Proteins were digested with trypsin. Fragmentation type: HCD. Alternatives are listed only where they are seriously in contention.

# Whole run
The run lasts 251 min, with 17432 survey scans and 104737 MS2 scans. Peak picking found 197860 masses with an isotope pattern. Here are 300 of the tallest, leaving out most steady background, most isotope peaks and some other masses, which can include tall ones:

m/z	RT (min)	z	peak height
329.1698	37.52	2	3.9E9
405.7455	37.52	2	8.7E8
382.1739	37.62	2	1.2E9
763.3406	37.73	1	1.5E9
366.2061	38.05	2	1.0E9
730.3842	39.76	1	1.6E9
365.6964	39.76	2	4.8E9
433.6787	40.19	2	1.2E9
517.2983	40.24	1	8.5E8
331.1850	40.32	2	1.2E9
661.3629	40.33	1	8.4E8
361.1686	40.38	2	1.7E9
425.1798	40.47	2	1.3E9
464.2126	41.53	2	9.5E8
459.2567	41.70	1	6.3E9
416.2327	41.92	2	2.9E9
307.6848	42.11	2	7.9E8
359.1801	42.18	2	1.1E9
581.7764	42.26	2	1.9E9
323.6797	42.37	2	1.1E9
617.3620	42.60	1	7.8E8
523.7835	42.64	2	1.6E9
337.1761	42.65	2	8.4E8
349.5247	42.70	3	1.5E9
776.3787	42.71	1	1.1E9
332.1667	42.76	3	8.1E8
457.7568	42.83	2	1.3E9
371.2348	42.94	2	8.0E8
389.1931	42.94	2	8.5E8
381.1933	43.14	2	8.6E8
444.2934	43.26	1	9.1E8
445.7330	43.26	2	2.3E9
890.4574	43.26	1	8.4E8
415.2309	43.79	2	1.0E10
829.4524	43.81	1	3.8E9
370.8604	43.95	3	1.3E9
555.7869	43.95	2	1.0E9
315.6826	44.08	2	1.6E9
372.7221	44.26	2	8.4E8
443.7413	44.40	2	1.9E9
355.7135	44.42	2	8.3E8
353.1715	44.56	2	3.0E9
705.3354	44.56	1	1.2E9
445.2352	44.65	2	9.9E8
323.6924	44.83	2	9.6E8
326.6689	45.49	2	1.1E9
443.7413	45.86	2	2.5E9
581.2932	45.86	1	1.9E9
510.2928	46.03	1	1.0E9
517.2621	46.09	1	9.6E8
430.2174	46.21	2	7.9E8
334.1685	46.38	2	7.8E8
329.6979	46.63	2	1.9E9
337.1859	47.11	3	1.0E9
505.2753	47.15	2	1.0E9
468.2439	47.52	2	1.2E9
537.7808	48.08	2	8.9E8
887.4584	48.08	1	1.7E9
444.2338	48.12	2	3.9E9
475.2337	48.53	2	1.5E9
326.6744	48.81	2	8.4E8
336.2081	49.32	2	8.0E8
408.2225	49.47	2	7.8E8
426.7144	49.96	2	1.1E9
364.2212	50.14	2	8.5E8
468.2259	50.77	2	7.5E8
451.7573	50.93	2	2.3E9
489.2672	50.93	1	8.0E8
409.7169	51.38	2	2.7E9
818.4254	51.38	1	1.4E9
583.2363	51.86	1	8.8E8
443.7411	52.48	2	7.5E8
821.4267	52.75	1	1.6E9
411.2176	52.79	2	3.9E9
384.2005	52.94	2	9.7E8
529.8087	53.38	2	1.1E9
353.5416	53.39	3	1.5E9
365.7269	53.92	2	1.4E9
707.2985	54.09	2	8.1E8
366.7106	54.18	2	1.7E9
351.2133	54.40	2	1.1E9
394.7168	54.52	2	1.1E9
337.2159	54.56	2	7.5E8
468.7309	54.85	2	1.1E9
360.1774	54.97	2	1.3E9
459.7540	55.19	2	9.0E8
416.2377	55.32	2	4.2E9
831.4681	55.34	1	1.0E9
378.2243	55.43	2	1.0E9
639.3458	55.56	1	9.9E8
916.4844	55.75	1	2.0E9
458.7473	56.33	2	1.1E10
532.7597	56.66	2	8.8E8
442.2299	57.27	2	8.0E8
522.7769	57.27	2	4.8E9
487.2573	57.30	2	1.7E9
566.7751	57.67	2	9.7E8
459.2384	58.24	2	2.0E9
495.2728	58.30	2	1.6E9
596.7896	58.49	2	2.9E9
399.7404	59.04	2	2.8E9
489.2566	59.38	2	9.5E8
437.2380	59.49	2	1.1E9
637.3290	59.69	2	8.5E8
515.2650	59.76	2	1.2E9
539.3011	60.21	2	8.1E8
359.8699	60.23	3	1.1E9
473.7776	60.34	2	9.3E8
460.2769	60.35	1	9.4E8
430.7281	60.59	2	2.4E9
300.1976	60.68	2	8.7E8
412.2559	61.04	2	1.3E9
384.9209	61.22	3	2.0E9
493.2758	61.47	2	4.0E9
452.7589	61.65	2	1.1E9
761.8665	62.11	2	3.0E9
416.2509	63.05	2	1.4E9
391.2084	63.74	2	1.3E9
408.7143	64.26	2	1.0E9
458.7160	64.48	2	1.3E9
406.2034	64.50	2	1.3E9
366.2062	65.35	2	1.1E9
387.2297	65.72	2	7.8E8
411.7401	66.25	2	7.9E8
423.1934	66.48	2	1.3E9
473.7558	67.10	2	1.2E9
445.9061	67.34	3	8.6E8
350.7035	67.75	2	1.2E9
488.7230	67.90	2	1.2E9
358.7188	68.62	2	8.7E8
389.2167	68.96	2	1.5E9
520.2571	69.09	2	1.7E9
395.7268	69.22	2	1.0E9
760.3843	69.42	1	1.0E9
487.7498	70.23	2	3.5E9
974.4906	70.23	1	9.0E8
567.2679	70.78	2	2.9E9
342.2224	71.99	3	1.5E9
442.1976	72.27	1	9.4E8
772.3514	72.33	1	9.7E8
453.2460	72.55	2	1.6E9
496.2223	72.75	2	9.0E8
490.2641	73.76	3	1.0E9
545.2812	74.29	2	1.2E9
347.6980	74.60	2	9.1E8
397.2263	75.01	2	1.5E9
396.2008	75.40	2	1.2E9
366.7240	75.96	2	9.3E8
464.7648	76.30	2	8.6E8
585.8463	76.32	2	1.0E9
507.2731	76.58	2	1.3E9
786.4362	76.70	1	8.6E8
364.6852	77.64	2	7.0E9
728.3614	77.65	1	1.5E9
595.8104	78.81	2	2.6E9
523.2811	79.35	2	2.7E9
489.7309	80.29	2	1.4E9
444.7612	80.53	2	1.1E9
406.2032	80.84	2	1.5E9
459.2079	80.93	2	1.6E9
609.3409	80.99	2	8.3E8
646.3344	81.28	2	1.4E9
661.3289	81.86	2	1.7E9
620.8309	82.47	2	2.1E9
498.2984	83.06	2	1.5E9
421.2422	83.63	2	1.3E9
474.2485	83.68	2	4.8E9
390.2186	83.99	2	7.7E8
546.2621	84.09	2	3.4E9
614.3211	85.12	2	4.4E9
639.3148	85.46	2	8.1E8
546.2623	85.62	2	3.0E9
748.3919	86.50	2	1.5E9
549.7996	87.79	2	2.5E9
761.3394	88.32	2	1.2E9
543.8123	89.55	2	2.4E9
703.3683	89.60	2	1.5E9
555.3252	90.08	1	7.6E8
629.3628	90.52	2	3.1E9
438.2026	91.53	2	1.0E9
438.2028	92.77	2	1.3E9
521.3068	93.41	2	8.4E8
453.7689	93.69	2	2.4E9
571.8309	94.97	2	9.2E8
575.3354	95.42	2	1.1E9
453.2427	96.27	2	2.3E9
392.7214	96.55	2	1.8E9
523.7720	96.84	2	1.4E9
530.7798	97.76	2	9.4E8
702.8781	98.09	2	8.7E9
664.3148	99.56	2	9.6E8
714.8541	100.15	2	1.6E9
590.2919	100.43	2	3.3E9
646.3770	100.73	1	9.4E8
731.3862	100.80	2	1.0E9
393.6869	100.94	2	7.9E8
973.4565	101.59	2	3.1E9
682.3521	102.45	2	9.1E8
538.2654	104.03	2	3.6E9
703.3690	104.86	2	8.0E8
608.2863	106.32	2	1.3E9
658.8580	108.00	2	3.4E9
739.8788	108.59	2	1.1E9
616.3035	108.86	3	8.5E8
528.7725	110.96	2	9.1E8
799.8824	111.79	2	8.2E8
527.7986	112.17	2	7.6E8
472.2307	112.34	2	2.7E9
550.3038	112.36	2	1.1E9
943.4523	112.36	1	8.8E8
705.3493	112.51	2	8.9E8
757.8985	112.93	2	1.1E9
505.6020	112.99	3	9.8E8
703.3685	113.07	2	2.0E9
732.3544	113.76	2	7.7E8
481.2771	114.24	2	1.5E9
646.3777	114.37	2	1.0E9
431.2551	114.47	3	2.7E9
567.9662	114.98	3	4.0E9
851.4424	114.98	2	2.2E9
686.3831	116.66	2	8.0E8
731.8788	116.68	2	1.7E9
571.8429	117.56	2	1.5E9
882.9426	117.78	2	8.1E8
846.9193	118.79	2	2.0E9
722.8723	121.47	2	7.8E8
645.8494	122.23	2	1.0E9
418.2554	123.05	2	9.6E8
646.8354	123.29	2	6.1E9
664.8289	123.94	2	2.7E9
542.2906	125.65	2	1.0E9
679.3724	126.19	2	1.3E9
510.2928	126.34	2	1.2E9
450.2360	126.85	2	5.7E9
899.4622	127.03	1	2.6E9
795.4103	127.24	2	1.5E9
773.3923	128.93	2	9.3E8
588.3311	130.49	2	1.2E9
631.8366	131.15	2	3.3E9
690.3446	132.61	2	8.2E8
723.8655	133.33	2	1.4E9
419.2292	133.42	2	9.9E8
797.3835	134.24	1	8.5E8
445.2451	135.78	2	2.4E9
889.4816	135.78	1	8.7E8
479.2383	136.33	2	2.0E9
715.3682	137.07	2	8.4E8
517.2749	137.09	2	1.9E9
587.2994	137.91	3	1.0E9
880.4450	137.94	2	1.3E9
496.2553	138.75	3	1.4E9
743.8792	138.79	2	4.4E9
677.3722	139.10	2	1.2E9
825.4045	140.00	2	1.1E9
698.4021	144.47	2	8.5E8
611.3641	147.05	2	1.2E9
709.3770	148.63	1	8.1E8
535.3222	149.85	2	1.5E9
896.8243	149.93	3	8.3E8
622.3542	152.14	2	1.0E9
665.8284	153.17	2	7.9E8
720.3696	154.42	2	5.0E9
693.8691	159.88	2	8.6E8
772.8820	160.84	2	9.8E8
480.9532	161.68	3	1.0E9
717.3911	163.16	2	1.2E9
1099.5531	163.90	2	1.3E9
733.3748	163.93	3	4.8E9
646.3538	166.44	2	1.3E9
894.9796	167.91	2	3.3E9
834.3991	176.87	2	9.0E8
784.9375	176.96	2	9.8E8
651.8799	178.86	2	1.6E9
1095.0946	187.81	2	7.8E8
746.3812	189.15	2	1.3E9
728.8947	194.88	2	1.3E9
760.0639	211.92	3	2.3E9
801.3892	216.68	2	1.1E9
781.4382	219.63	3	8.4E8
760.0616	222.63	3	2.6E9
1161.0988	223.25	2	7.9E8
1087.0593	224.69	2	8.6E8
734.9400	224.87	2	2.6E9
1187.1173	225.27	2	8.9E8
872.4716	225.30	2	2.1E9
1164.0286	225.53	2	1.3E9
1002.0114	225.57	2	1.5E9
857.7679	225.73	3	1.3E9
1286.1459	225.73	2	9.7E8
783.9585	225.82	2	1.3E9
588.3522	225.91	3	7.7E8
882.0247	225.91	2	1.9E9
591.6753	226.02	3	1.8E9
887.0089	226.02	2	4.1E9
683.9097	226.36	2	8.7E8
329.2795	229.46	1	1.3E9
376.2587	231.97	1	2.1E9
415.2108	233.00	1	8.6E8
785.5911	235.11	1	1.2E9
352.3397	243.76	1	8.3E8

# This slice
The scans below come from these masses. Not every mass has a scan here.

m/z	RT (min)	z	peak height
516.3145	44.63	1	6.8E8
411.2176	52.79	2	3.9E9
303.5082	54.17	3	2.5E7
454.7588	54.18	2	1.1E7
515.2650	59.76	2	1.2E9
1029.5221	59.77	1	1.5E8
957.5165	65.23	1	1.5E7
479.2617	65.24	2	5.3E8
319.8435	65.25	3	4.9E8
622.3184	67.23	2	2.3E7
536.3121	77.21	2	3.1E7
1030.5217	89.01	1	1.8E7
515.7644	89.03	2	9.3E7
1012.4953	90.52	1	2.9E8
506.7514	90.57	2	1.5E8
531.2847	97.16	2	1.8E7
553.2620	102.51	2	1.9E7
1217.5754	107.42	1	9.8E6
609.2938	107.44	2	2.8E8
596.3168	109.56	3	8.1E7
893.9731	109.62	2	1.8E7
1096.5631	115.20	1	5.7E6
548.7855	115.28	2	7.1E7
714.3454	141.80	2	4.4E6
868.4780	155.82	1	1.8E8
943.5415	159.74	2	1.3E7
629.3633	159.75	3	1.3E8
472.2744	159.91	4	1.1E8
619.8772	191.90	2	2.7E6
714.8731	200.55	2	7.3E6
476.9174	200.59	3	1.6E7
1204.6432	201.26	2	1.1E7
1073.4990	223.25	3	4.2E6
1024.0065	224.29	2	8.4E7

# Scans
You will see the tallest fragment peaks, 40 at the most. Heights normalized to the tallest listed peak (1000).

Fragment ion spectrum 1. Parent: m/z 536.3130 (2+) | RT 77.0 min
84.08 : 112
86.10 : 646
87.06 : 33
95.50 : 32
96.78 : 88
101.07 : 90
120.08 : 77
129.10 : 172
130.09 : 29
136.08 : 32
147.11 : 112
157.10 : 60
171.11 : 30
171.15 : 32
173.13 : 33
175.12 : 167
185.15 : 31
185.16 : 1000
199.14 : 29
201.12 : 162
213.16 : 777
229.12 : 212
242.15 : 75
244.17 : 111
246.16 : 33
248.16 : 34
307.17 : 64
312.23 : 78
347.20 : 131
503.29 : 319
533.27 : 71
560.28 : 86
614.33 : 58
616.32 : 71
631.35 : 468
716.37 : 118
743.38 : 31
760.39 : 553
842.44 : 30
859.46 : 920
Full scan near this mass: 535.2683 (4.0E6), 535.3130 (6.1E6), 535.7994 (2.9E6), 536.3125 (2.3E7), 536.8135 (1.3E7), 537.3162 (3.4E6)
Best hit: LVVEQGVTAR (confident, 98%)
Identified fragments:
mz,ion
86.10,imm. L/I
101.07,imm. Q
129.10,int GV-CO
157.10,int GV
171.15,int VV-CO
173.13,int VT-CO
175.12,y1+
185.16,a2+
199.14,int VV
201.12,int VT
213.16,b2+
229.12,int VE
246.16,y2+
307.17,y6-H2O++
312.23,b3+
347.20,y3+
503.29,y5+
614.33,y6-NH3+
631.35,y6+
743.38,y7-NH3+
760.39,y7+
842.44,y8-NH3+
859.46,y8+

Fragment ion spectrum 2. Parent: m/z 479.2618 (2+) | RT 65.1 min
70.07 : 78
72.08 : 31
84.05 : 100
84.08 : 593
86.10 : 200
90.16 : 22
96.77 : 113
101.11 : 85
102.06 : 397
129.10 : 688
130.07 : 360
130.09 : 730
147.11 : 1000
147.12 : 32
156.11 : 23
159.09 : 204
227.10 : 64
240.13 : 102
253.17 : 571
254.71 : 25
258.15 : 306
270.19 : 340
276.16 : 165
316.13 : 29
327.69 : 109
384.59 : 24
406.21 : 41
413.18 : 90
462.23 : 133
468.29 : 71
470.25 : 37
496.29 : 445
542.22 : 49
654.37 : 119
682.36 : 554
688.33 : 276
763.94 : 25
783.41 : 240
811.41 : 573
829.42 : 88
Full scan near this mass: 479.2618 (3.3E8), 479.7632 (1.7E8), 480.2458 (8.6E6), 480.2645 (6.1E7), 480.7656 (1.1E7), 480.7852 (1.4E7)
Best hit: LRPEWEK (fairly confident, 95%)
Identified fragments:
mz,ion
70.07,imm. P
84.05,imm. E-H2O
84.08,imm. K-NH3
86.10,imm. L/I
101.11,imm. K
102.06,imm. E
129.10,y1-H2O+
130.09,y1-NH3+
147.11,y1+
159.09,imm. W
227.10,int PE
240.13,b4-NH3++
253.17,b2-NH3+
258.15,y2-H2O+
270.19,b2+
276.16,y2+
316.13,int EW
406.21,b6++
413.18,int PEW
462.23,y3+
468.29,a4+
470.25,precursor-H2O++
496.29,b4+
542.22,int PEWE
654.37,a5+
682.36,b5+
688.33,y5+
783.41,a6+
811.41,b6+

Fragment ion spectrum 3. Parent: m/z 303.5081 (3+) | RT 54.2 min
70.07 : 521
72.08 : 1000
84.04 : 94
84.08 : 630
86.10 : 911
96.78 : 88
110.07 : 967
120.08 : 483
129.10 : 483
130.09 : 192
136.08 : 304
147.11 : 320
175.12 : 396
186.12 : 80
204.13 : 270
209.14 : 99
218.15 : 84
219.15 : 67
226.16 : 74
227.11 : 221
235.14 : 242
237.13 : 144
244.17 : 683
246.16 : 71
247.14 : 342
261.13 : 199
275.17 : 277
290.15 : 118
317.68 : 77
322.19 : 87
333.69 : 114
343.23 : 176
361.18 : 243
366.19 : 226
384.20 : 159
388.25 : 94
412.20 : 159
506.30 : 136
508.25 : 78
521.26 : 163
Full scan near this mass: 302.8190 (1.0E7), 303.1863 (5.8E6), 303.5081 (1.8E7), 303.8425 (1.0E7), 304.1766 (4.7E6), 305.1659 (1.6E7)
Best hit: HVFHLAGK (confident, 99%)
Identified fragments:
mz,ion
72.08,imm. V
84.08,imm. K-NH3
86.10,imm. L/I
110.07,imm. H
120.08,imm. F
129.10,y1-H2O+
130.09,y1-NH3+
147.11,y1+
186.12,y2-H2O+
204.13,y2+
209.14,a2+
237.13,b2+
261.13,b4++
275.17,y3+
317.68,b5++
322.19,int HLA
366.19,b3-H2O+
384.20,b3+
388.25,y4+
521.26,b4+

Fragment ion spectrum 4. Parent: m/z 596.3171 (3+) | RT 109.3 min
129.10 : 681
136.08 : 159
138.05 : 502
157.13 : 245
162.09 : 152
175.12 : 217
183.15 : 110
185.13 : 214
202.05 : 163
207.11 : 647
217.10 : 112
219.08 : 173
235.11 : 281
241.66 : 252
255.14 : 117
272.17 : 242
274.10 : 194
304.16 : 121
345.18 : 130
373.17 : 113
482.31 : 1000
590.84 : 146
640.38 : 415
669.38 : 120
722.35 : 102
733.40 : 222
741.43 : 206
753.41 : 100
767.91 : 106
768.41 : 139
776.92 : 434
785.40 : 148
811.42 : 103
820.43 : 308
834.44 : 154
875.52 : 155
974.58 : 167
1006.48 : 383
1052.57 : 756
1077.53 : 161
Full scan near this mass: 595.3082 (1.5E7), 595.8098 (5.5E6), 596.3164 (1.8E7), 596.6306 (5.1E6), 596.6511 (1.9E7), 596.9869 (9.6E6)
Best hit: unidentified

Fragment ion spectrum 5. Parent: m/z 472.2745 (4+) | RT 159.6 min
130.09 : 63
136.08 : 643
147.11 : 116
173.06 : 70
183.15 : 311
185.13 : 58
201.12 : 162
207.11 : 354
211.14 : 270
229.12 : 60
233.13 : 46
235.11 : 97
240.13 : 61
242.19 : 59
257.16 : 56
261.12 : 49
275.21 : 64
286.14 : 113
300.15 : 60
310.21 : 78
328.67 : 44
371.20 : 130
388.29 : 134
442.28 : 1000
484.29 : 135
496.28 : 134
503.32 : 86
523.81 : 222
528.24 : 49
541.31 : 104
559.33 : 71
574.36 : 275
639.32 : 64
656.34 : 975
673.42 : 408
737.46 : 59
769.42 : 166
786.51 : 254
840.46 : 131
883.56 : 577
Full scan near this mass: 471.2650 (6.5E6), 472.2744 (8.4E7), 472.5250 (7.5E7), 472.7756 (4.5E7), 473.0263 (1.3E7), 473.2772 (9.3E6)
Best hit: K(me)NGGIGDIAYPLVADLKK (fairly confident, 85%)
Identified fragments:
mz,ion
130.09,y1-NH3+
136.08,imm. Y
147.11,y1+
173.06,int GD
183.15,int PL-CO
185.13,int IA
201.12,int DI-CO
207.11,int AY-CO
211.14,int PL
229.12,int DI
233.13,int YP-CO
235.11,int AY
240.13,b2-NH3+
242.19,int LK
257.16,b2+
261.12,int YP
275.21,y2+
286.14,int IGD
300.15,int DIA
310.21,int PLV
328.67,b7++
371.20,b4+
388.29,y3+
442.28,y8++
484.29,b5+
496.28,int PLVAD
503.32,y4+
523.81,y9++
541.31,b6+
559.33,y10++
574.36,y5+
639.32,b7-NH3+
656.34,b7+
673.42,y6+
769.42,b8+
786.51,y7+
840.46,b9+
883.56,y8+

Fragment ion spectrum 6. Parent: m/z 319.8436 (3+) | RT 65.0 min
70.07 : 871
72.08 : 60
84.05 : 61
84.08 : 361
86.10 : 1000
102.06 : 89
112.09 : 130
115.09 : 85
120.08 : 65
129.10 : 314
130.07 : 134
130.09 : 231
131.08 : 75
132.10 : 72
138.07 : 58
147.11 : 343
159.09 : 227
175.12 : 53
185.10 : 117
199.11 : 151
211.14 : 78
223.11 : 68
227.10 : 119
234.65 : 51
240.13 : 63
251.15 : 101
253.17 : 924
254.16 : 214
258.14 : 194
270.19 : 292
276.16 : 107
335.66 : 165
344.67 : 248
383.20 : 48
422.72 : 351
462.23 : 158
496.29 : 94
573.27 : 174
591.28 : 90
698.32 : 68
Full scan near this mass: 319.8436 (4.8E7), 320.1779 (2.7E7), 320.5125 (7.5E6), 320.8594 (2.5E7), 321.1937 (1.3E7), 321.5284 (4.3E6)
Same neutral mass as scan 2, in a different charge state and at about the same time. The peaks in common include that scan's b2+, b4+, y1+, y2+ and y3+.
Best hit: LRPEWEK (confident, 99%)
Identified fragments:
mz,ion
70.07,imm. P
84.05,imm. E-H2O
84.08,imm. K-NH3
86.10,imm. L/I
102.06,imm. E
112.09,imm. R-NH3
129.10,y1-H2O+
130.07,y2-NH3++
130.09,y1-NH3+
147.11,y1+
159.09,imm. W
175.12,b3-H2O++
199.11,int PE-CO
223.11,y3-NH3++
227.10,int PE
240.13,b4-NH3++
253.17,b2-NH3+
254.16,int RP
258.14,y2-H2O+
270.19,b2+
276.16,y2+
335.66,y5-H2O++
344.67,y5++
383.20,int RPE
422.72,y6++
462.23,y3+
496.29,b4+
573.27,y4-H2O+
591.28,y4+

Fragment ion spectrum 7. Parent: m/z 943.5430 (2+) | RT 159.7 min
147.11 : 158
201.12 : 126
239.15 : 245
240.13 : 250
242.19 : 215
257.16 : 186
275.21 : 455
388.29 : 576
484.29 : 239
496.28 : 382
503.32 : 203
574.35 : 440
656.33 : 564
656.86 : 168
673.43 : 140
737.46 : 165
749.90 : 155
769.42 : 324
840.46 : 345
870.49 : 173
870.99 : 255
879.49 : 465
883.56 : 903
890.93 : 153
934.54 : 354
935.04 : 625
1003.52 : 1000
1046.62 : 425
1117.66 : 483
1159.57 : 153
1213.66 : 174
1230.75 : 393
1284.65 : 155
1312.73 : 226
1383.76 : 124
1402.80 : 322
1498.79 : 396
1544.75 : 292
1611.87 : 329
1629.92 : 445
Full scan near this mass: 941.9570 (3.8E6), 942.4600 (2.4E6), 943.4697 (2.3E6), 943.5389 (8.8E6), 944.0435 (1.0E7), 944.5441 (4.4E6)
Same neutral mass as scan 5, at another charge and at about the same time. Shared peaks include scan 5's b9+, y1+, y2+, y3+, y4+, y5+, y6+ and y8+.
Best hit: K(me)NGGIGDIAYPLVADLKK (leaning, 65%)
Identified fragments:
mz,ion
147.11,y1+
239.15,b2-H2O+
240.13,b2-NH3+
242.19,int LK
257.16,b2+
275.21,y2+
388.29,y3+
484.29,b5+
496.28,int PLVAD
503.32,y4+
574.35,y5+
656.33,b7+
656.86,b13++
673.43,y6+
749.90,b15++
769.42,b8+
840.46,b9+
870.49,b17++
870.99,b17++ isotope
883.56,y8+
934.54,precursor-H2O++
935.04,precursor-NH3++
1003.52,b10+
1046.62,y9+
1117.66,y10+
1213.66,b12+
1230.75,y11+
1312.73,b13+
1383.76,b14+
1402.80,y13+
1498.79,b15+
1611.87,b16+
1629.92,y16+

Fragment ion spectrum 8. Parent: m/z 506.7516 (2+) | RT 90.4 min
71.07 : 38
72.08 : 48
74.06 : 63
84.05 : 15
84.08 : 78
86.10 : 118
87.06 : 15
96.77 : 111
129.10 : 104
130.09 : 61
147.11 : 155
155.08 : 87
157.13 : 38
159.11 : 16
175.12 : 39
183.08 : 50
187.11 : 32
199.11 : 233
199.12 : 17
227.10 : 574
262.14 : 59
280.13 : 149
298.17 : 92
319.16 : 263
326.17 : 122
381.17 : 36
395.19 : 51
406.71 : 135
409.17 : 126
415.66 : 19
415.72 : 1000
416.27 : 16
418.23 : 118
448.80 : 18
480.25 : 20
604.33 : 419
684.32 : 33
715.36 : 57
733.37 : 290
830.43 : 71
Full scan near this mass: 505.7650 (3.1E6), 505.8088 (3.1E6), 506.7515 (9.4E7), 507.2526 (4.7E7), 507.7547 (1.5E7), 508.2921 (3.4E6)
Best hit: (pyro)-QAPEVSVGDK (confident, 99%)
Identified fragments:
mz,ion
72.08,imm. V
84.05,a1+
84.08,imm. K-NH3
129.10,y1-H2O+
130.09,y1-NH3+
147.11,y1+
155.08,a2+
159.11,int VS-CO
183.08,b2+
187.11,int VS
199.11,int PE-CO
227.10,int PE
262.14,y2+
280.13,b3+
319.16,y3+
326.17,int PEV
381.17,a4+
406.71,y8-H2O++
409.17,b4+
415.72,y8++
418.23,y4+
604.33,y6+
715.36,y7-H2O+
733.37,y7+
830.43,y8+

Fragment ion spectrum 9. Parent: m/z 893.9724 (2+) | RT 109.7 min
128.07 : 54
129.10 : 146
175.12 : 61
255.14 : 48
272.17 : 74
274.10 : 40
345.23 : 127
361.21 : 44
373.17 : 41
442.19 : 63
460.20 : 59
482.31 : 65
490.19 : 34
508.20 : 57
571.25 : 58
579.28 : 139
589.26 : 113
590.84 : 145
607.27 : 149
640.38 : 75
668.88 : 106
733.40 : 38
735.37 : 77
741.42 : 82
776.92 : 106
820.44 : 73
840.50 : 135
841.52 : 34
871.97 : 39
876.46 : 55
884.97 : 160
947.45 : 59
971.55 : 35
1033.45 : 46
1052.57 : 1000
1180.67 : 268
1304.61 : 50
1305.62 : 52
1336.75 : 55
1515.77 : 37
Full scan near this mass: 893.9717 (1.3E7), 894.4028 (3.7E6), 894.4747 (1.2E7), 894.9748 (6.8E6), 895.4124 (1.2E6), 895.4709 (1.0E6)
Best hit: no confident match

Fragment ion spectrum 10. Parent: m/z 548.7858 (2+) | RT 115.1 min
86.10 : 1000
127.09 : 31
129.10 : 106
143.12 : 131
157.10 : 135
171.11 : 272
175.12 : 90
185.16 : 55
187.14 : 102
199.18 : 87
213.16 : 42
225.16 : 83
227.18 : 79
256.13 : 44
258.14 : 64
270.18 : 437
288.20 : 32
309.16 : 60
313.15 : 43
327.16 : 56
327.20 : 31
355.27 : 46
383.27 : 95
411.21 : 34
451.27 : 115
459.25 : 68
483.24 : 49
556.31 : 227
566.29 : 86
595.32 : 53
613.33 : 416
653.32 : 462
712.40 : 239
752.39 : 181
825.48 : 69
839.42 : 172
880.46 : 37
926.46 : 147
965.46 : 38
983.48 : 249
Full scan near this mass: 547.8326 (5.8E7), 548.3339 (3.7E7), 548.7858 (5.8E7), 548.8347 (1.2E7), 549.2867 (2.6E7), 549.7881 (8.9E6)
Best hit: LGSSVSDYIR (confident, 99%)
Identified fragments:
mz,ion
86.10,imm. L/I
143.12,a2+
171.11,b2+
175.12,y1+
258.14,b3+
288.20,y2+
327.16,y5++
411.21,y7-H2O++
451.27,y3+
483.24,y9-H2O++
566.29,y4+
653.32,y5+
752.39,y6+
839.42,y7+
926.46,y8+
965.46,y9-H2O+
983.48,y9+

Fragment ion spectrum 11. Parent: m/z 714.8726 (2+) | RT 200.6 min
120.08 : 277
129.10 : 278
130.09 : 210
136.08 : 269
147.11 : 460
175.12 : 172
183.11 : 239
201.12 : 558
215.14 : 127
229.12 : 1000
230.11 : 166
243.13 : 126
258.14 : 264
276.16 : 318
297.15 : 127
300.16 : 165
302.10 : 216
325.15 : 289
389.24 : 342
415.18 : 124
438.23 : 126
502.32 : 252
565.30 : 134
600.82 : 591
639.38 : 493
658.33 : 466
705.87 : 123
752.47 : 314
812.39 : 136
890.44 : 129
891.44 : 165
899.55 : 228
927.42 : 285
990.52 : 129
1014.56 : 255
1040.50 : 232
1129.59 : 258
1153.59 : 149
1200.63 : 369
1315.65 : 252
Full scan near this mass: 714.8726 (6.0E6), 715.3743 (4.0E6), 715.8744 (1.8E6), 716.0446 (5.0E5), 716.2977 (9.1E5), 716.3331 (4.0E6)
Best hit: LDADDFLHIIEK (confident, 99%)
Identified fragments:
mz,ion
120.08,imm. F
129.10,y1-H2O+
130.09,y1-NH3+
147.11,y1+
201.12,a2+
215.14,int IE-CO
229.12,b2+
243.13,int IE
258.14,y2-H2O+
276.16,y2+
300.16,b3+
302.10,int DAD
389.24,y3+
415.18,b4+
502.32,y4+
565.30,y9++
600.82,y10++
639.38,y5+
658.33,y11++
705.87,precursor-H2O++
752.47,y6+
927.42,b8+
1014.56,y8+
1040.50,b9+
1129.59,y9+
1153.59,b10+
1200.63,y10+
1315.65,y11+

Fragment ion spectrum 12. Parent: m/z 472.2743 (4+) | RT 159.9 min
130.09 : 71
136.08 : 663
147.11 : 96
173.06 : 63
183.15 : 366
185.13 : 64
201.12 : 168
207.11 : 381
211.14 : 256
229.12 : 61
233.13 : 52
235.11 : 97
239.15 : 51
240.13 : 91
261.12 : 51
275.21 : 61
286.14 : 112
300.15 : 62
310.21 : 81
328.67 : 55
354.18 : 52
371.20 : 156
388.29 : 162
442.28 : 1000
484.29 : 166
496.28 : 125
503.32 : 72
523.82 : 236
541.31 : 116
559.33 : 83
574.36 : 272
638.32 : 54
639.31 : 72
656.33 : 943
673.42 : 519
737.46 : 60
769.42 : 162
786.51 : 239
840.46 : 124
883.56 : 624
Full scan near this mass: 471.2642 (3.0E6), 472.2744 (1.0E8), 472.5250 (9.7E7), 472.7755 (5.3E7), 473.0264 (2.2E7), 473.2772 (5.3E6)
Same precursor as scan 5 and at about the same time. Shared peaks include that scan's y4+, y5+, y6+, y7+, y8+, y8++, y9++ and y10++.
Best hit: K(me)NGGIGDIAYPLVADLKK (fairly confident, 85%)
Identified fragments:
mz,ion
130.09,y1-NH3+
136.08,imm. Y
147.11,y1+
173.06,int GD
183.15,int PL-CO
185.13,int IA
201.12,int DI-CO
207.11,int AY-CO
211.14,int PL
229.12,int DI
233.13,int YP-CO
235.11,int AY
239.15,b2-H2O+
240.13,b2-NH3+
261.12,int YP
275.21,y2+
286.14,int IGD
300.15,int DIA
310.21,int PLV
328.67,b7++
354.18,b4-NH3+
371.20,b4+
388.29,y3+
442.28,y8++
484.29,b5+
496.28,int PLVAD
503.32,y4+
523.82,y9++
541.31,b6+
559.33,y10++
574.36,y5+
638.32,b7-H2O+
639.31,b7-NH3+
656.33,b7+
673.42,y6+
769.42,b8+
786.51,y7+
840.46,b9+
883.56,y8+

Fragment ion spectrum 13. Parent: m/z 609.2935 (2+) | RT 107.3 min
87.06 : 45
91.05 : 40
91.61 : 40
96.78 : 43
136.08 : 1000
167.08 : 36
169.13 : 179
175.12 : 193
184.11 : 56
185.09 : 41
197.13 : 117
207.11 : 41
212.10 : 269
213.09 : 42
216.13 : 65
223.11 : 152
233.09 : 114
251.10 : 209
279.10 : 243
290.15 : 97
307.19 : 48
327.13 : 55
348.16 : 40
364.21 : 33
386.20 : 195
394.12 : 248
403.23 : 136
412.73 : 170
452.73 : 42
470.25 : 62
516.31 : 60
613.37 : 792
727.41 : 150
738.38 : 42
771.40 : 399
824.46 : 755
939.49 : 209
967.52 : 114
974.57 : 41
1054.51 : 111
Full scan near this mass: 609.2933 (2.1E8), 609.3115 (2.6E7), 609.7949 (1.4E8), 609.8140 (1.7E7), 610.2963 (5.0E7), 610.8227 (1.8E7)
Best hit: YDDPNPILDR (confident, 99%)
Identified fragments:
mz,ion
87.06,imm. N
136.08,imm. Y
175.12,y1+
184.11,int PN-CO
185.09,int DP-CO
212.10,int PN
213.09,int DP
251.10,a2+
279.10,b2+
290.15,y2+
307.19,y5++
327.13,int DPN
364.21,y6++
386.20,y3-NH3+
394.12,b3+
403.23,y3+
412.73,y7++
470.25,y8++
516.31,y4+
613.37,y5+
727.41,y6+
824.46,y7+
939.49,y8+
1054.51,y9+

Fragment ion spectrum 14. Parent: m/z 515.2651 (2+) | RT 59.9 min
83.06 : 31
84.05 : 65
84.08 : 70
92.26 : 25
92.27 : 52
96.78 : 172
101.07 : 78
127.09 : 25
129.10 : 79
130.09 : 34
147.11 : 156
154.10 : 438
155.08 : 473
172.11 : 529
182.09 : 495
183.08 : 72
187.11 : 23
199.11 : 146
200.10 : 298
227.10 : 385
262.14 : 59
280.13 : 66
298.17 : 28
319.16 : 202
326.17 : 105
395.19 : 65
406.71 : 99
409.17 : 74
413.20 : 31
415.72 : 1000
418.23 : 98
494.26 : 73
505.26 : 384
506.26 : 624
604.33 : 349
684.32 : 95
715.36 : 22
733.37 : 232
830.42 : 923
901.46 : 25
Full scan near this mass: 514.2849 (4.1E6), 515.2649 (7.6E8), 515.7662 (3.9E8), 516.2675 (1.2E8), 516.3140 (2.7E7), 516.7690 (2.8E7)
Against scan 8, this peptide measures about 17.03 Da heavier. The peaks in common include scan 8's y1+, y2+, y3+, y4+, y6+, y7+, y8+ and y8++. Moved by the same mass: that scan's b2+ to 200.10.
Best hit: QAPEVSVGDK (confident, 99%)
Identified fragments:
mz,ion
84.05,imm. E-H2O
84.08,imm. K-NH3
101.07,a1+
129.10,y1-H2O+
130.09,y1-NH3+
147.11,y1+
172.11,a2+
182.09,b2-H2O+
183.08,b2-NH3+
187.11,int VS
199.11,int PE-CO
200.10,b2+
227.10,int PE
262.14,y2+
280.13,b3-NH3+
319.16,y3+
326.17,int PEV
406.71,y8-H2O++
409.17,b4-NH3+
413.20,int PEVS
415.72,y8++
418.23,y4+
505.26,y5+
506.26,precursor-H2O++
604.33,y6+
715.36,y7-H2O+
733.37,y7+
830.42,y8+
901.46,y9+

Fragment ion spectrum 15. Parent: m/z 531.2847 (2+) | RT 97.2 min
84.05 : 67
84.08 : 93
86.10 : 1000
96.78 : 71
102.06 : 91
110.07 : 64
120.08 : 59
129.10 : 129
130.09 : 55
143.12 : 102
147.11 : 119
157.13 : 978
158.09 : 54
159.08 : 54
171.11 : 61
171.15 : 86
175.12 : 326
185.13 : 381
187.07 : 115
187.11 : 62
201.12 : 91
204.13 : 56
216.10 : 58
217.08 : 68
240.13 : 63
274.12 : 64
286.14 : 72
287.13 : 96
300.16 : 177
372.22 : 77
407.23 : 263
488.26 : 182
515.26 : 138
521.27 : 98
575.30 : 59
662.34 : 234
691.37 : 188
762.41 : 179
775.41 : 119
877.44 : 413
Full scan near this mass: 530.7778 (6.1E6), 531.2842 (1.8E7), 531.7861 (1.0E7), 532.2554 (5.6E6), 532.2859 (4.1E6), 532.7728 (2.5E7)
Best hit: ALDAGINPYK (confident, 99%)
Identified fragments:
mz,ion
84.08,imm. K-NH3
86.10,imm. L/I
129.10,y1-H2O+
130.09,y1-NH3+
143.12,int GI-CO
147.11,y1+
157.13,a2+
159.08,int DA-CO
171.11,int GI
185.13,b2+
187.07,int DA
300.16,b3+
407.23,y3+
488.26,int INPY
521.27,y4+
691.37,y6+
762.41,y7+
877.44,y8+

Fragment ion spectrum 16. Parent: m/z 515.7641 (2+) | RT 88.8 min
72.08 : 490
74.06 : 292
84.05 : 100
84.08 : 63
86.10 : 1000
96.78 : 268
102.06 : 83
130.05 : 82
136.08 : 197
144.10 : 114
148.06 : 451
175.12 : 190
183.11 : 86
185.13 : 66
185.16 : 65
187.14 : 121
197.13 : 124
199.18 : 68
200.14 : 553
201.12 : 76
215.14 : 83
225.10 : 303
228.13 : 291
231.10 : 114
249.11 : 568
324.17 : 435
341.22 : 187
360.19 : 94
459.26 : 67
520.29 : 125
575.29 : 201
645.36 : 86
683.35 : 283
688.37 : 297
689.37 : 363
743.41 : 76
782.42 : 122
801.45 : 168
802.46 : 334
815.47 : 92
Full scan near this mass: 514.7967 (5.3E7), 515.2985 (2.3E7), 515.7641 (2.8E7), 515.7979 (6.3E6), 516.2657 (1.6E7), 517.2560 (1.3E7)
Best hit: SHVPVYVTE (confident, 99%)
Identified fragments:
mz,ion
72.08,imm. V
74.06,imm. T
84.05,imm. E-H2O
102.06,imm. E
130.05,y1-H2O+
136.08,imm. Y
148.06,y1+
183.11,int VT-H2O
197.13,int VP
201.12,int VT
225.10,b2+
231.10,y2-H2O+
249.11,y2+
324.17,b3+
360.19,int PVY
459.26,int VPVY
520.29,b5+
683.35,b6+
782.42,b7+

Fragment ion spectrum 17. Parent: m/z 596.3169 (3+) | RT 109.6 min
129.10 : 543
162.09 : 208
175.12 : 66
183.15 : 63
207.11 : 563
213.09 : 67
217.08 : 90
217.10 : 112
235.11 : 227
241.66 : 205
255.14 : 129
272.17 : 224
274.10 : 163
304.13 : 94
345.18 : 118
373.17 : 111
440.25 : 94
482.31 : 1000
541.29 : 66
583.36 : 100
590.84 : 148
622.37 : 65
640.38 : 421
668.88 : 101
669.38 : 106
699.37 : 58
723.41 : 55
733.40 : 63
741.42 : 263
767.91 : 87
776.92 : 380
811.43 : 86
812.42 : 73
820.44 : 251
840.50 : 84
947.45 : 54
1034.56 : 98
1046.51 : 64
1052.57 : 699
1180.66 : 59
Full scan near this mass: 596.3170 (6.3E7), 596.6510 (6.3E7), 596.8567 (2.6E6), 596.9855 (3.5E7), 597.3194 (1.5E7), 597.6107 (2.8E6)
Best hit: no confident match

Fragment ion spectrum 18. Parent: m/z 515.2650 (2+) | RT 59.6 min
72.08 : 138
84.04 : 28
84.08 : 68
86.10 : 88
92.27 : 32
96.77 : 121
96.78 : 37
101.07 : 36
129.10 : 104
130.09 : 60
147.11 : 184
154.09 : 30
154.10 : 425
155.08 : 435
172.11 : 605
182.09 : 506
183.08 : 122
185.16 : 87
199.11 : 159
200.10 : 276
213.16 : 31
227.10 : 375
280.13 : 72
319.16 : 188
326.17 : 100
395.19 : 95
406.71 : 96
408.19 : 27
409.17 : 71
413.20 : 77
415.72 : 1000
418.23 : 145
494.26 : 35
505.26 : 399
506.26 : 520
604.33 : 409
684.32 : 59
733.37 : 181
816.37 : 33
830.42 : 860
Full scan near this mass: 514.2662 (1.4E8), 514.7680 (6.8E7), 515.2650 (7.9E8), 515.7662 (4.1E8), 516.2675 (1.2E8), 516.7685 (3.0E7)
Same precursor as scan 14 and at about the same time. Recurring here: scan 14's y1+, y3+, y4+, y5+, y6+, y7+, y8+ and y8++.
Best hit: QAPEVSVGDK (confident, 99%)
Identified fragments:
mz,ion
72.08,imm. V
84.04,imm. E-H2O
84.08,imm. K-NH3
101.07,a1+
129.10,y1-H2O+
130.09,y1-NH3+
147.11,y1+
172.11,a2+
182.09,b2-H2O+
183.08,b2-NH3+
199.11,int PE-CO
200.10,b2+
227.10,int PE
280.13,b3-NH3+
319.16,y3+
326.17,int PEV
406.71,y8-H2O++
408.19,b4-H2O+
409.17,b4-NH3+
413.20,int PEVS
415.72,y8++
418.23,y4+
505.26,y5+
506.26,precursor-H2O++
604.33,y6+
733.37,y7+
830.42,y8+

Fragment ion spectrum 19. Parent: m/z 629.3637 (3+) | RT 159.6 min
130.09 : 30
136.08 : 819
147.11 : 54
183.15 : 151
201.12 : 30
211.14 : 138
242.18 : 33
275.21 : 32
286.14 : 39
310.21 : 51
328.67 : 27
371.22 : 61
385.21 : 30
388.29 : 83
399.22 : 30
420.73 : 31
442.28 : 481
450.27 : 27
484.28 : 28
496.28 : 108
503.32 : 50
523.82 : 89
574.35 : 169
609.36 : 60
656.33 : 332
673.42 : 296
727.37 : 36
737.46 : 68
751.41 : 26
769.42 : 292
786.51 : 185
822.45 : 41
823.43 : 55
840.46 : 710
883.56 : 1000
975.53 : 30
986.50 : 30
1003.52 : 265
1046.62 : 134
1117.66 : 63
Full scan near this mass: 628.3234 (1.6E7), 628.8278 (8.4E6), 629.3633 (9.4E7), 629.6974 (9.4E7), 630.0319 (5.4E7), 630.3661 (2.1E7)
The same neutral mass as scan 5, at another charge and at about the same time. The peaks in common include that scan's y3+, y4+, y5+, y6+, y7+, y8+, y8++ and y9++.
Best hit: K(me)NGGIGDIAYPLVADLKK (leaning, 80%); or KNGGIGD(me)IAYPLVADLKK (doubtful, 5%)
These differ only in where the modification sits.
Identified fragments (first sequence):
mz,ion
130.09,y1-NH3+
136.08,imm. Y
147.11,y1+
183.15,int PL-CO
211.14,int PL
242.18,int LK
275.21,y2+
286.14,int IGD
310.21,int PLV
328.67,b7++
385.21,b8++
388.29,y3+
399.22,int IGDI
420.73,b9++
442.28,y8++
484.28,b5+
496.28,int PLVAD
503.32,y4+
523.82,y9++
574.35,y5+
609.36,int PLVADL
656.33,b7+
673.42,y6+
751.41,b8-H2O+
769.42,b8+
786.51,y7+
822.45,b9-H2O+
823.43,b9-NH3+
840.46,b9+
883.56,y8+
975.53,a10+
986.50,b10-NH3+
1003.52,b10+
1046.62,y9+
1117.66,y10+

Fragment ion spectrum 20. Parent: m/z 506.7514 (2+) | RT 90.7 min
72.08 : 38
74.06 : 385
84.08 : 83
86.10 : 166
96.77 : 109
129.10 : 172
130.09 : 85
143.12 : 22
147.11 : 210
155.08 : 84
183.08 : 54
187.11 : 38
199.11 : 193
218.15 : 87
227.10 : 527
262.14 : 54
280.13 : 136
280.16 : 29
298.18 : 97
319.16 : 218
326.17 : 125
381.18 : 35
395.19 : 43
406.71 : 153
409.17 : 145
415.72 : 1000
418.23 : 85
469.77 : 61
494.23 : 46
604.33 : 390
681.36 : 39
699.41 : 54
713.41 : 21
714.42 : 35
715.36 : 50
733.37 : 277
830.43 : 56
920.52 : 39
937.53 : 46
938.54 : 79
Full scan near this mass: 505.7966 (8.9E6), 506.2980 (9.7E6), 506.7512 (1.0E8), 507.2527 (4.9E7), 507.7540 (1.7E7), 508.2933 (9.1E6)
The same precursor as scan 8 and at about the same time. Shared peaks include scan 8's y1+, y2+, y3+, y4+, y6+, y7+, y8+ and y8++.
Best hit: (pyro)-QAPEVSVGDK (confident, 99%)
Identified fragments:
mz,ion
72.08,imm. V
84.08,imm. K-NH3
129.10,y1-H2O+
130.09,y1-NH3+
147.11,y1+
155.08,a2+
183.08,b2+
187.11,int VS
199.11,int PE-CO
227.10,int PE
262.14,y2+
280.13,b3+
319.16,y3+
326.17,int PEV
381.18,a4+
406.71,y8-H2O++
409.17,b4+
415.72,y8++
418.23,y4+
604.33,y6+
715.36,y7-H2O+
733.37,y7+
830.43,y8+

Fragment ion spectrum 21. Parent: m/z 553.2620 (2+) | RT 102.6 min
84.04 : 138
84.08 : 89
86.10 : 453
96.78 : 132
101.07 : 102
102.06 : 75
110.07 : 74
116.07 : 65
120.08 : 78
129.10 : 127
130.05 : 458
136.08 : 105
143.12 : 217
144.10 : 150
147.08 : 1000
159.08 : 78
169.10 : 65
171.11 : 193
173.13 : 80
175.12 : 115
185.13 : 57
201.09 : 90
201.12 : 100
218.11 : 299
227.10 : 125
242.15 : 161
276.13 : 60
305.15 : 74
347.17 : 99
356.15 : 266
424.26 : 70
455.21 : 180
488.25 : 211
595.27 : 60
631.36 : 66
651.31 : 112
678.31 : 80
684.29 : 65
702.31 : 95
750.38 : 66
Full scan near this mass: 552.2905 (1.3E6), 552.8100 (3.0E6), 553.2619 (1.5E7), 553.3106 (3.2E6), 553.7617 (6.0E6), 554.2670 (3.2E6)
Best hit: QFAPEEVSAQ (confident, 99%)
Identified fragments:
mz,ion
84.04,imm. E-H2O
101.07,a1+
102.06,imm. E
120.08,imm. F
130.05,y1-NH3+
147.08,y1+
201.09,y2-NH3+
218.11,y2+
276.13,b2+
305.15,y3+
347.17,b3+
356.15,int PEE
455.21,int PEEV
684.29,b6-H2O+
702.31,b6+

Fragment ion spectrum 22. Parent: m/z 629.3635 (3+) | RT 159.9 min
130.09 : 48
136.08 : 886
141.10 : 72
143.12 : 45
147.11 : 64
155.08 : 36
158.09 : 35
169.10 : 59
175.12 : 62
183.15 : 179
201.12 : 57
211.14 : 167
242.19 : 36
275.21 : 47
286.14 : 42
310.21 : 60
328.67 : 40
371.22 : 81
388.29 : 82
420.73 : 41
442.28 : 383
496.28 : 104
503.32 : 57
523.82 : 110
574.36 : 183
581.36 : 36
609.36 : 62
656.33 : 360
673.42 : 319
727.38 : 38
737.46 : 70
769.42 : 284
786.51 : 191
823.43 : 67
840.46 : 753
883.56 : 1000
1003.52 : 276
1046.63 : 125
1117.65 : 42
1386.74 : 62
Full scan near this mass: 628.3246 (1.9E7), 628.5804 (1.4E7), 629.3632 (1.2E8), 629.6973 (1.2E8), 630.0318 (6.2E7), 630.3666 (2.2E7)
Same neutral mass as scan 5, at another charge and at about the same time. The peaks in common include scan 5's y3+, y4+, y5+, y6+, y7+, y8+, y8++ and y9++.
Best hit: K(me)NGGIGDIAYPLVADLKK (leaning, 80%); or KNGGIGD(me)IAYPLVADLKK (doubtful, 10%)
These differ only in where the modification sits.
Identified fragments (first sequence):
mz,ion
130.09,y1-NH3+
136.08,imm. Y
147.11,y1+
183.15,int PL-CO
211.14,int PL
242.19,int LK
275.21,y2+
286.14,int IGD
310.21,int PLV
328.67,b7++
388.29,y3+
420.73,b9++
442.28,y8++
496.28,int PLVAD
503.32,y4+
523.82,y9++
574.36,y5+
609.36,int PLVADL
656.33,b7+
673.42,y6+
769.42,b8+
786.51,y7+
823.43,b9-NH3+
840.46,b9+
883.56,y8+
1003.52,b10+
1046.63,y9+

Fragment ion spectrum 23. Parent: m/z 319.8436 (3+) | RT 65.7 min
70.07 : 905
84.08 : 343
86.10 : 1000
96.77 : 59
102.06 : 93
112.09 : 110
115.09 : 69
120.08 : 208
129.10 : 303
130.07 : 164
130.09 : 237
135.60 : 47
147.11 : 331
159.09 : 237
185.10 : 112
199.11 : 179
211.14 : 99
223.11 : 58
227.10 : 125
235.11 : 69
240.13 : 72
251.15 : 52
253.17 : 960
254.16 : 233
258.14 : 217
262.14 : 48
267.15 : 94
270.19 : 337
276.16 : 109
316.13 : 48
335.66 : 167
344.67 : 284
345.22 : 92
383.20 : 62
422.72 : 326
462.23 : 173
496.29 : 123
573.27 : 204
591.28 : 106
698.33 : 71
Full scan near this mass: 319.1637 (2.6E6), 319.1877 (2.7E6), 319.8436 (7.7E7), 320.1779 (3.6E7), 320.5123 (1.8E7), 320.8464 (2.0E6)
The same precursor as scan 6. Recurring here: that scan's b2+, b4+, y1+, y2+, y3+, y4+, y5++ and y6++.
Best hit: LRPEWEK (confident, 99%)
Identified fragments:
mz,ion
70.07,imm. P
84.08,imm. K-NH3
86.10,imm. L/I
102.06,imm. E
112.09,imm. R-NH3
129.10,y1-H2O+
130.09,y1-NH3+
135.60,b2++
147.11,y1+
159.09,imm. W
199.11,int PE-CO
223.11,y3-NH3++
227.10,int PE
240.13,b4-NH3++
253.17,b2-NH3+
254.16,int RP
258.14,y2-H2O+
270.19,b2+
276.16,y2+
316.13,int EW
335.66,y5-H2O++
344.67,y5++
383.20,int RPE
422.72,y6++
462.23,y3+
496.29,b4+
573.27,y4-H2O+
591.28,y4+

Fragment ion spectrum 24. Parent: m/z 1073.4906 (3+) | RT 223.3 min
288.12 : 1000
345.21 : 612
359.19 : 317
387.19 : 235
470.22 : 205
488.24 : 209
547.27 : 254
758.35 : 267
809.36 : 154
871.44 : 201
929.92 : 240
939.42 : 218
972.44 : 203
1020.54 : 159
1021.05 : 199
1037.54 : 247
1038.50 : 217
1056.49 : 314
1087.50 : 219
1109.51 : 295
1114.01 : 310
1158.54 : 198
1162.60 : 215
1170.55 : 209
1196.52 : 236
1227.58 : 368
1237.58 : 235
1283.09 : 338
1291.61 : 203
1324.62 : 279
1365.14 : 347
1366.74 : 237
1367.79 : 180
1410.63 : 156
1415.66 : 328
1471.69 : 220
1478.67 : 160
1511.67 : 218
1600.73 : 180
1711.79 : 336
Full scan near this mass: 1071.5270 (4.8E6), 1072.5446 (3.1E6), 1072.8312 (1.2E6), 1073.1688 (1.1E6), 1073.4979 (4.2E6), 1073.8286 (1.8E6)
Best hit: TADVTFQNLDSAEISLTDVSHYFDSDPTK via the M+2 peak (fairly confident, 85%)
Identified fragments:
mz,ion
288.12,b3+
345.21,y3+
359.19,a4+
387.19,b4+
470.22,b5-H2O+
488.24,b5+
547.27,y5+
809.36,y7+
972.44,y8+
1056.49,y19++
1087.50,b10-H2O+
1114.01,y20++
1170.55,y21++
1196.52,y10+
1227.58,y22++
1283.09,y23-NH3++
1291.61,y23++
1365.14,y24++
1410.63,y12+
1415.66,y25++
1511.67,y13+
1711.79,y15+

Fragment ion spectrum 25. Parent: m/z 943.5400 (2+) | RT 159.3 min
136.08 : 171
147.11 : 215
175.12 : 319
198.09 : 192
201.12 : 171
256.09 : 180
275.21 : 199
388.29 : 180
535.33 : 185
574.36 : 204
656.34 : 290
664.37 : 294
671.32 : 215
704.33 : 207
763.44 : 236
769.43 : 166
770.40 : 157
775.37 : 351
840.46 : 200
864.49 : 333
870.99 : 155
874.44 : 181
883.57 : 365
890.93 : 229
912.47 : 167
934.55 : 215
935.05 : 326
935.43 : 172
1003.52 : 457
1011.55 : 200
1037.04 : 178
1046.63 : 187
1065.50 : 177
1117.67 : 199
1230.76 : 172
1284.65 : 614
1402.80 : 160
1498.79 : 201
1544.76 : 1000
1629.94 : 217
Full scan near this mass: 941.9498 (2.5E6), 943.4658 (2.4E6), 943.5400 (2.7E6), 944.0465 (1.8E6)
The same neutral mass as scan 12, in a different charge state. The peaks in common include scan 12's b7+, b8+, b9+, y1+, y2+, y3+, y5+ and y8+.
Best hit: K(me)NGGIGDIAYPLVADLKK (fairly confident, 85%)
Identified fragments:
mz,ion
136.08,imm. Y
147.11,y1+
275.21,y2+
388.29,y3+
574.36,y5+
656.34,b7+
769.43,b8+
840.46,b9+
883.57,y8+
934.55,precursor-H2O++
935.05,precursor-NH3++
1003.52,b10+
1046.63,y9+
1117.67,y10+
1230.76,y11+
1402.80,y13+
1498.79,b15+
1629.94,y16+

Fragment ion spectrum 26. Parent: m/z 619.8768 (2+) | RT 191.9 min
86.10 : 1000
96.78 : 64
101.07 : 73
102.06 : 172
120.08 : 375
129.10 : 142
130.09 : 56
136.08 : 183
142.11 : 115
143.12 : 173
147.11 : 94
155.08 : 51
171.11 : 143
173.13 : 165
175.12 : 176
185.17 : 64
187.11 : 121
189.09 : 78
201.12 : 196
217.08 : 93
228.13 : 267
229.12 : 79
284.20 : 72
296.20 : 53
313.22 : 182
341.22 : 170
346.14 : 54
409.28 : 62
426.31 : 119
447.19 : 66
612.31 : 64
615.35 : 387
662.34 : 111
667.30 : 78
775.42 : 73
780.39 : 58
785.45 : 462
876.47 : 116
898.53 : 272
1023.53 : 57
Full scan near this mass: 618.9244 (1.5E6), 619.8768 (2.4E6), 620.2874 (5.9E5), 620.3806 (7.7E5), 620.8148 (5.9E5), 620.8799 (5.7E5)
Best hit: GLGLLGIPTLER (confident, 99%)
Identified fragments:
mz,ion
86.10,imm. L/I
102.06,imm. E
143.12,a2+
171.11,b2+
175.12,y1+
228.13,b3+
284.20,int LGL
313.22,a4+
341.22,b4+
615.35,y5+
785.45,y7+
898.53,y8+

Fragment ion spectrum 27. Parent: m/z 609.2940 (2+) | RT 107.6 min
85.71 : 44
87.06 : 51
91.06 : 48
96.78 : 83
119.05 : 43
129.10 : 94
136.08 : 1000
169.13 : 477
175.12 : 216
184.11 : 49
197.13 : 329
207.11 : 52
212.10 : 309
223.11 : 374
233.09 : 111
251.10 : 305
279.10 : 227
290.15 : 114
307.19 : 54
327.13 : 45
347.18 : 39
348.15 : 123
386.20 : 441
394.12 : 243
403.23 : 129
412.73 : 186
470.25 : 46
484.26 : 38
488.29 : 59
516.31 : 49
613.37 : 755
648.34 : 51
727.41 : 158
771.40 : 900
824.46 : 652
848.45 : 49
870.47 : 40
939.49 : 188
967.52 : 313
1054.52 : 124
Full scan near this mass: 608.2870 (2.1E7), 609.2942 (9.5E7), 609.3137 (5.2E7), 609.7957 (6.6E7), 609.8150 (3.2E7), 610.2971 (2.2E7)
Same precursor as scan 13 and at about the same time. Shared peaks include that scan's y5+, y5++, y6+, y7+, y7++, y8+, y8++ and y9+.
Best hit: YDDPNPILDR (confident, 99%)
Identified fragments:
mz,ion
87.06,imm. N
136.08,imm. Y
175.12,y1+
184.11,int PN-CO
212.10,int PN
251.10,a2+
279.10,b2+
290.15,y2+
307.19,y5++
327.13,int DPN
386.20,y3-NH3+
394.12,b3+
403.23,y3+
412.73,y7++
470.25,y8++
516.31,y4+
613.37,y5+
727.41,y6+
824.46,y7+
939.49,y8+
1054.52,y9+

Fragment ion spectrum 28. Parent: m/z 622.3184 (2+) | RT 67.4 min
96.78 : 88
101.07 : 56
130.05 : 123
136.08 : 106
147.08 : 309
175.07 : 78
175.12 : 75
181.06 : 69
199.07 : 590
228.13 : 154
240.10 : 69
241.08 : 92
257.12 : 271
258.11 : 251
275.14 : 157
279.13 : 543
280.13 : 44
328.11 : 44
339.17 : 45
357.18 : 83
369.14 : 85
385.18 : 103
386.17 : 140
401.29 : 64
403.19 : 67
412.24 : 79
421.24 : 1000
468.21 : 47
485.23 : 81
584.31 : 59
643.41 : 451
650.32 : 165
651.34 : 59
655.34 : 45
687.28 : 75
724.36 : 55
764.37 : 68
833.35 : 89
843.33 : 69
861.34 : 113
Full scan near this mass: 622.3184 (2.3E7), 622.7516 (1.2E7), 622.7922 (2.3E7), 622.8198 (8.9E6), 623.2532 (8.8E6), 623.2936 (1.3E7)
Best hit: VQEQVASVQQQ (confident, 99%)
Identified fragments:
mz,ion
101.07,imm. Q
130.05,y1-NH3+
147.08,y1+
228.13,b2+
257.12,y2-H2O+
258.11,y2-NH3+
275.14,y2+
339.17,b3-H2O+
357.18,b3+
385.18,y3-H2O+
386.17,y3-NH3+
403.19,y3+
468.21,b4-NH3+
485.23,b4+
584.31,b5+
655.34,b6+
724.36,b7-H2O+

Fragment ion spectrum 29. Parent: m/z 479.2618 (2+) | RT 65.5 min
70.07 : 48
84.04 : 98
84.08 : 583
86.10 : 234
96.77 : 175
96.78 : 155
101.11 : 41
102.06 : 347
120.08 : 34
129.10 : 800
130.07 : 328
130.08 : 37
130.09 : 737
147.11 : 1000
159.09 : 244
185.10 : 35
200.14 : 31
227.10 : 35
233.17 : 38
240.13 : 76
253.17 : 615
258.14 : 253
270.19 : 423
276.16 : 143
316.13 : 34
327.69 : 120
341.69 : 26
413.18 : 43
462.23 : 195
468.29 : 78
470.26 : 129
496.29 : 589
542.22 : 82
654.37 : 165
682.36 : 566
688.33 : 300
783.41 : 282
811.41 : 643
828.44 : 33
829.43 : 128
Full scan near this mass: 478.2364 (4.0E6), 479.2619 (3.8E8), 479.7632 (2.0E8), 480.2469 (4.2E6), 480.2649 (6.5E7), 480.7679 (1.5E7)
The same precursor as scan 2 and at about the same time. Recurring here: that scan's b2+, b4+, b5+, b6+, y1+, y2+, y3+ and y5+.
Best hit: LRPEWEK (fairly confident, 95%)
Identified fragments:
mz,ion
70.07,imm. P
84.04,imm. E-H2O
84.08,imm. K-NH3
86.10,imm. L/I
101.11,imm. K
102.06,imm. E
129.10,y1-H2O+
130.09,y1-NH3+
147.11,y1+
159.09,imm. W
227.10,int PE
240.13,b4-NH3++
253.17,b2-NH3+
258.14,y2-H2O+
270.19,b2+
276.16,y2+
316.13,int EW
341.69,b5++
413.18,int PEW
462.23,y3+
468.29,a4+
470.26,precursor-H2O++
496.29,b4+
542.22,int PEWE
654.37,a5+
682.36,b5+
688.33,y5+
783.41,a6+
811.41,b6+

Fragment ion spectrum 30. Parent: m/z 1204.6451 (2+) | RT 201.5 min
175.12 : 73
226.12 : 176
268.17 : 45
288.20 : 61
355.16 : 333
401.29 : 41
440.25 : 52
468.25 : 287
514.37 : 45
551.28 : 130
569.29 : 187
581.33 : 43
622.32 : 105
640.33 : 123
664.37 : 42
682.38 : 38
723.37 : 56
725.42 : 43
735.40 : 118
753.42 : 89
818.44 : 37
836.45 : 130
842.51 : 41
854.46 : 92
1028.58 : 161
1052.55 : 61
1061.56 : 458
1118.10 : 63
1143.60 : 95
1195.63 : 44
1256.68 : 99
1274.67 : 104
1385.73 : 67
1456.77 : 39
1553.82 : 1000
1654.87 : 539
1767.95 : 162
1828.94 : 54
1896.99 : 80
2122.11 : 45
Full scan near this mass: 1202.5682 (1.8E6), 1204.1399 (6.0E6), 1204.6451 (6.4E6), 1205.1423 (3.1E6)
Best hit: ATLPQEITPADLDAEKAELILR via the M+1 peak (fairly confident, 90%)
Identified fragments:
mz,ion
175.12,y1+
226.12,int PQ
268.17,b3-H2O+
288.20,y2+
355.16,int PQE
401.29,y3+
468.25,int LPQE
514.37,y4+
622.32,b6-H2O+
640.33,b6+
735.40,b7-H2O+
753.42,b7+
836.45,b8-H2O+
842.51,y7+
854.46,b8+
1052.55,y19-H2O++
1061.56,y19++
1118.10,y20++
1195.63,precursor-NH3++
1385.73,y12+
1456.77,y13+
1553.82,y14+
1654.87,y15+
1767.95,y16+
1896.99,y17+
2122.11,y19+

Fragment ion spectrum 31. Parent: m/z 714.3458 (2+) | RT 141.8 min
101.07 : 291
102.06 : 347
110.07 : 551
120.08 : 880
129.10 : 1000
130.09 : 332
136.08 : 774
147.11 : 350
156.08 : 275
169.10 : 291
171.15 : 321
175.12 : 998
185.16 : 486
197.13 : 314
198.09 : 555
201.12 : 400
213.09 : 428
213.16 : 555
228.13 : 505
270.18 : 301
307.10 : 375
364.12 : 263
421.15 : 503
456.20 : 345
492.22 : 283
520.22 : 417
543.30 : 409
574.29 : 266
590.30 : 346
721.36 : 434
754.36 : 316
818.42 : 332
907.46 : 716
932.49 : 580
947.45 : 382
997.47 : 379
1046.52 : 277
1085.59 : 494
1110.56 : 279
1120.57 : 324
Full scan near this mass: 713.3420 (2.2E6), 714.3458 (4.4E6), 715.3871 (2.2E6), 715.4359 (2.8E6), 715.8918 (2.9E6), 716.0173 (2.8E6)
Best hit: AGVFNNAAQVWNH (fairly confident, 85%)
Identified fragments:
mz,ion
101.07,a2+
110.07,imm. H
120.08,imm. F
156.08,y1+
228.13,b3+
456.20,y3+
754.36,y6+

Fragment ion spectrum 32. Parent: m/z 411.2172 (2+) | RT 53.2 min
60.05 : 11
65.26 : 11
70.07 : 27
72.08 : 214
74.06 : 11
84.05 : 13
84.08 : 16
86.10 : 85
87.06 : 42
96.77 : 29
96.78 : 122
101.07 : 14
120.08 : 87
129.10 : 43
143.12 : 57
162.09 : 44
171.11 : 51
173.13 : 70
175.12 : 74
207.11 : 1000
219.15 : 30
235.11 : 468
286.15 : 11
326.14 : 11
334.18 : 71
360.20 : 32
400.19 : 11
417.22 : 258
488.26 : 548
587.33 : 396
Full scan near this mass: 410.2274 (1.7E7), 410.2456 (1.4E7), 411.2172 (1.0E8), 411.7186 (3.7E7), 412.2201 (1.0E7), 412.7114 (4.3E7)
Best hit: SFVGAGQR (leaning, 65%)
Identified fragments:
mz,ion
60.05,a1+
72.08,imm. V
84.05,imm. Q-NH3
101.07,imm. Q
120.08,imm. F
175.12,y1+
207.11,a2+
235.11,b2+
286.15,y2-NH3+
334.18,b3+
360.20,y3+
488.26,y5+
587.33,y6+

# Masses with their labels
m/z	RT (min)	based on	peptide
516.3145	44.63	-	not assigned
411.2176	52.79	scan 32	SFVGAGQR (uncertain)
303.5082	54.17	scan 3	HVFHLAGK
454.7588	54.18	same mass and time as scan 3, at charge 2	HVFHLAGK
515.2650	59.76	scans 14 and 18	QAPEVSVGDK
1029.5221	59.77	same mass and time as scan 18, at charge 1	QAPEVSVGDK
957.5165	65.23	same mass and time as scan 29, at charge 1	LRPEWEK
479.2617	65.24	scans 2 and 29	LRPEWEK
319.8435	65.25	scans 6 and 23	LRPEWEK
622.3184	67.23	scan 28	VQEQVASVQQQ
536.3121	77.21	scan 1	LVVEQGVTAR
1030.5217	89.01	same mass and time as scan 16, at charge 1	SHVPVYVTE
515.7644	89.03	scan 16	SHVPVYVTE
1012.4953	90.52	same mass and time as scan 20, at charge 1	(pyro)-QAPEVSVGDK
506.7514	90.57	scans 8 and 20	(pyro)-QAPEVSVGDK
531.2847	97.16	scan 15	ALDAGINPYK
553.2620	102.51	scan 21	QFAPEEVSAQ
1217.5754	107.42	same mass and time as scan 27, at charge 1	YDDPNPILDR
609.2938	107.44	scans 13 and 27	YDDPNPILDR
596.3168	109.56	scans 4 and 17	not assigned
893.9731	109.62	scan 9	not assigned
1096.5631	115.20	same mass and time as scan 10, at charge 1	LGSSVSDYIR
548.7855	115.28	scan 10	LGSSVSDYIR
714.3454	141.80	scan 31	AGVFNNAAQVWNH
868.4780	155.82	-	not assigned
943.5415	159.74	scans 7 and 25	K(me)NGGIGDIAYPLVADLKK
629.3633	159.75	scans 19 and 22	K(me)NGGIGDIAYPLVADLKK (site uncertain)
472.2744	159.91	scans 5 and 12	K(me)NGGIGDIAYPLVADLKK
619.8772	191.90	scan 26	GLGLLGIPTLER
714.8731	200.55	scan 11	LDADDFLHIIEK
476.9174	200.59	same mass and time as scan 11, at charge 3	LDADDFLHIIEK
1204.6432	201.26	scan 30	ATLPQEITPADLDAEKAELILR via the M+1 peak
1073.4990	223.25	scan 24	TADVTFQNLDSAEISLTDVSHYFDSDPTK via the M+2 peak
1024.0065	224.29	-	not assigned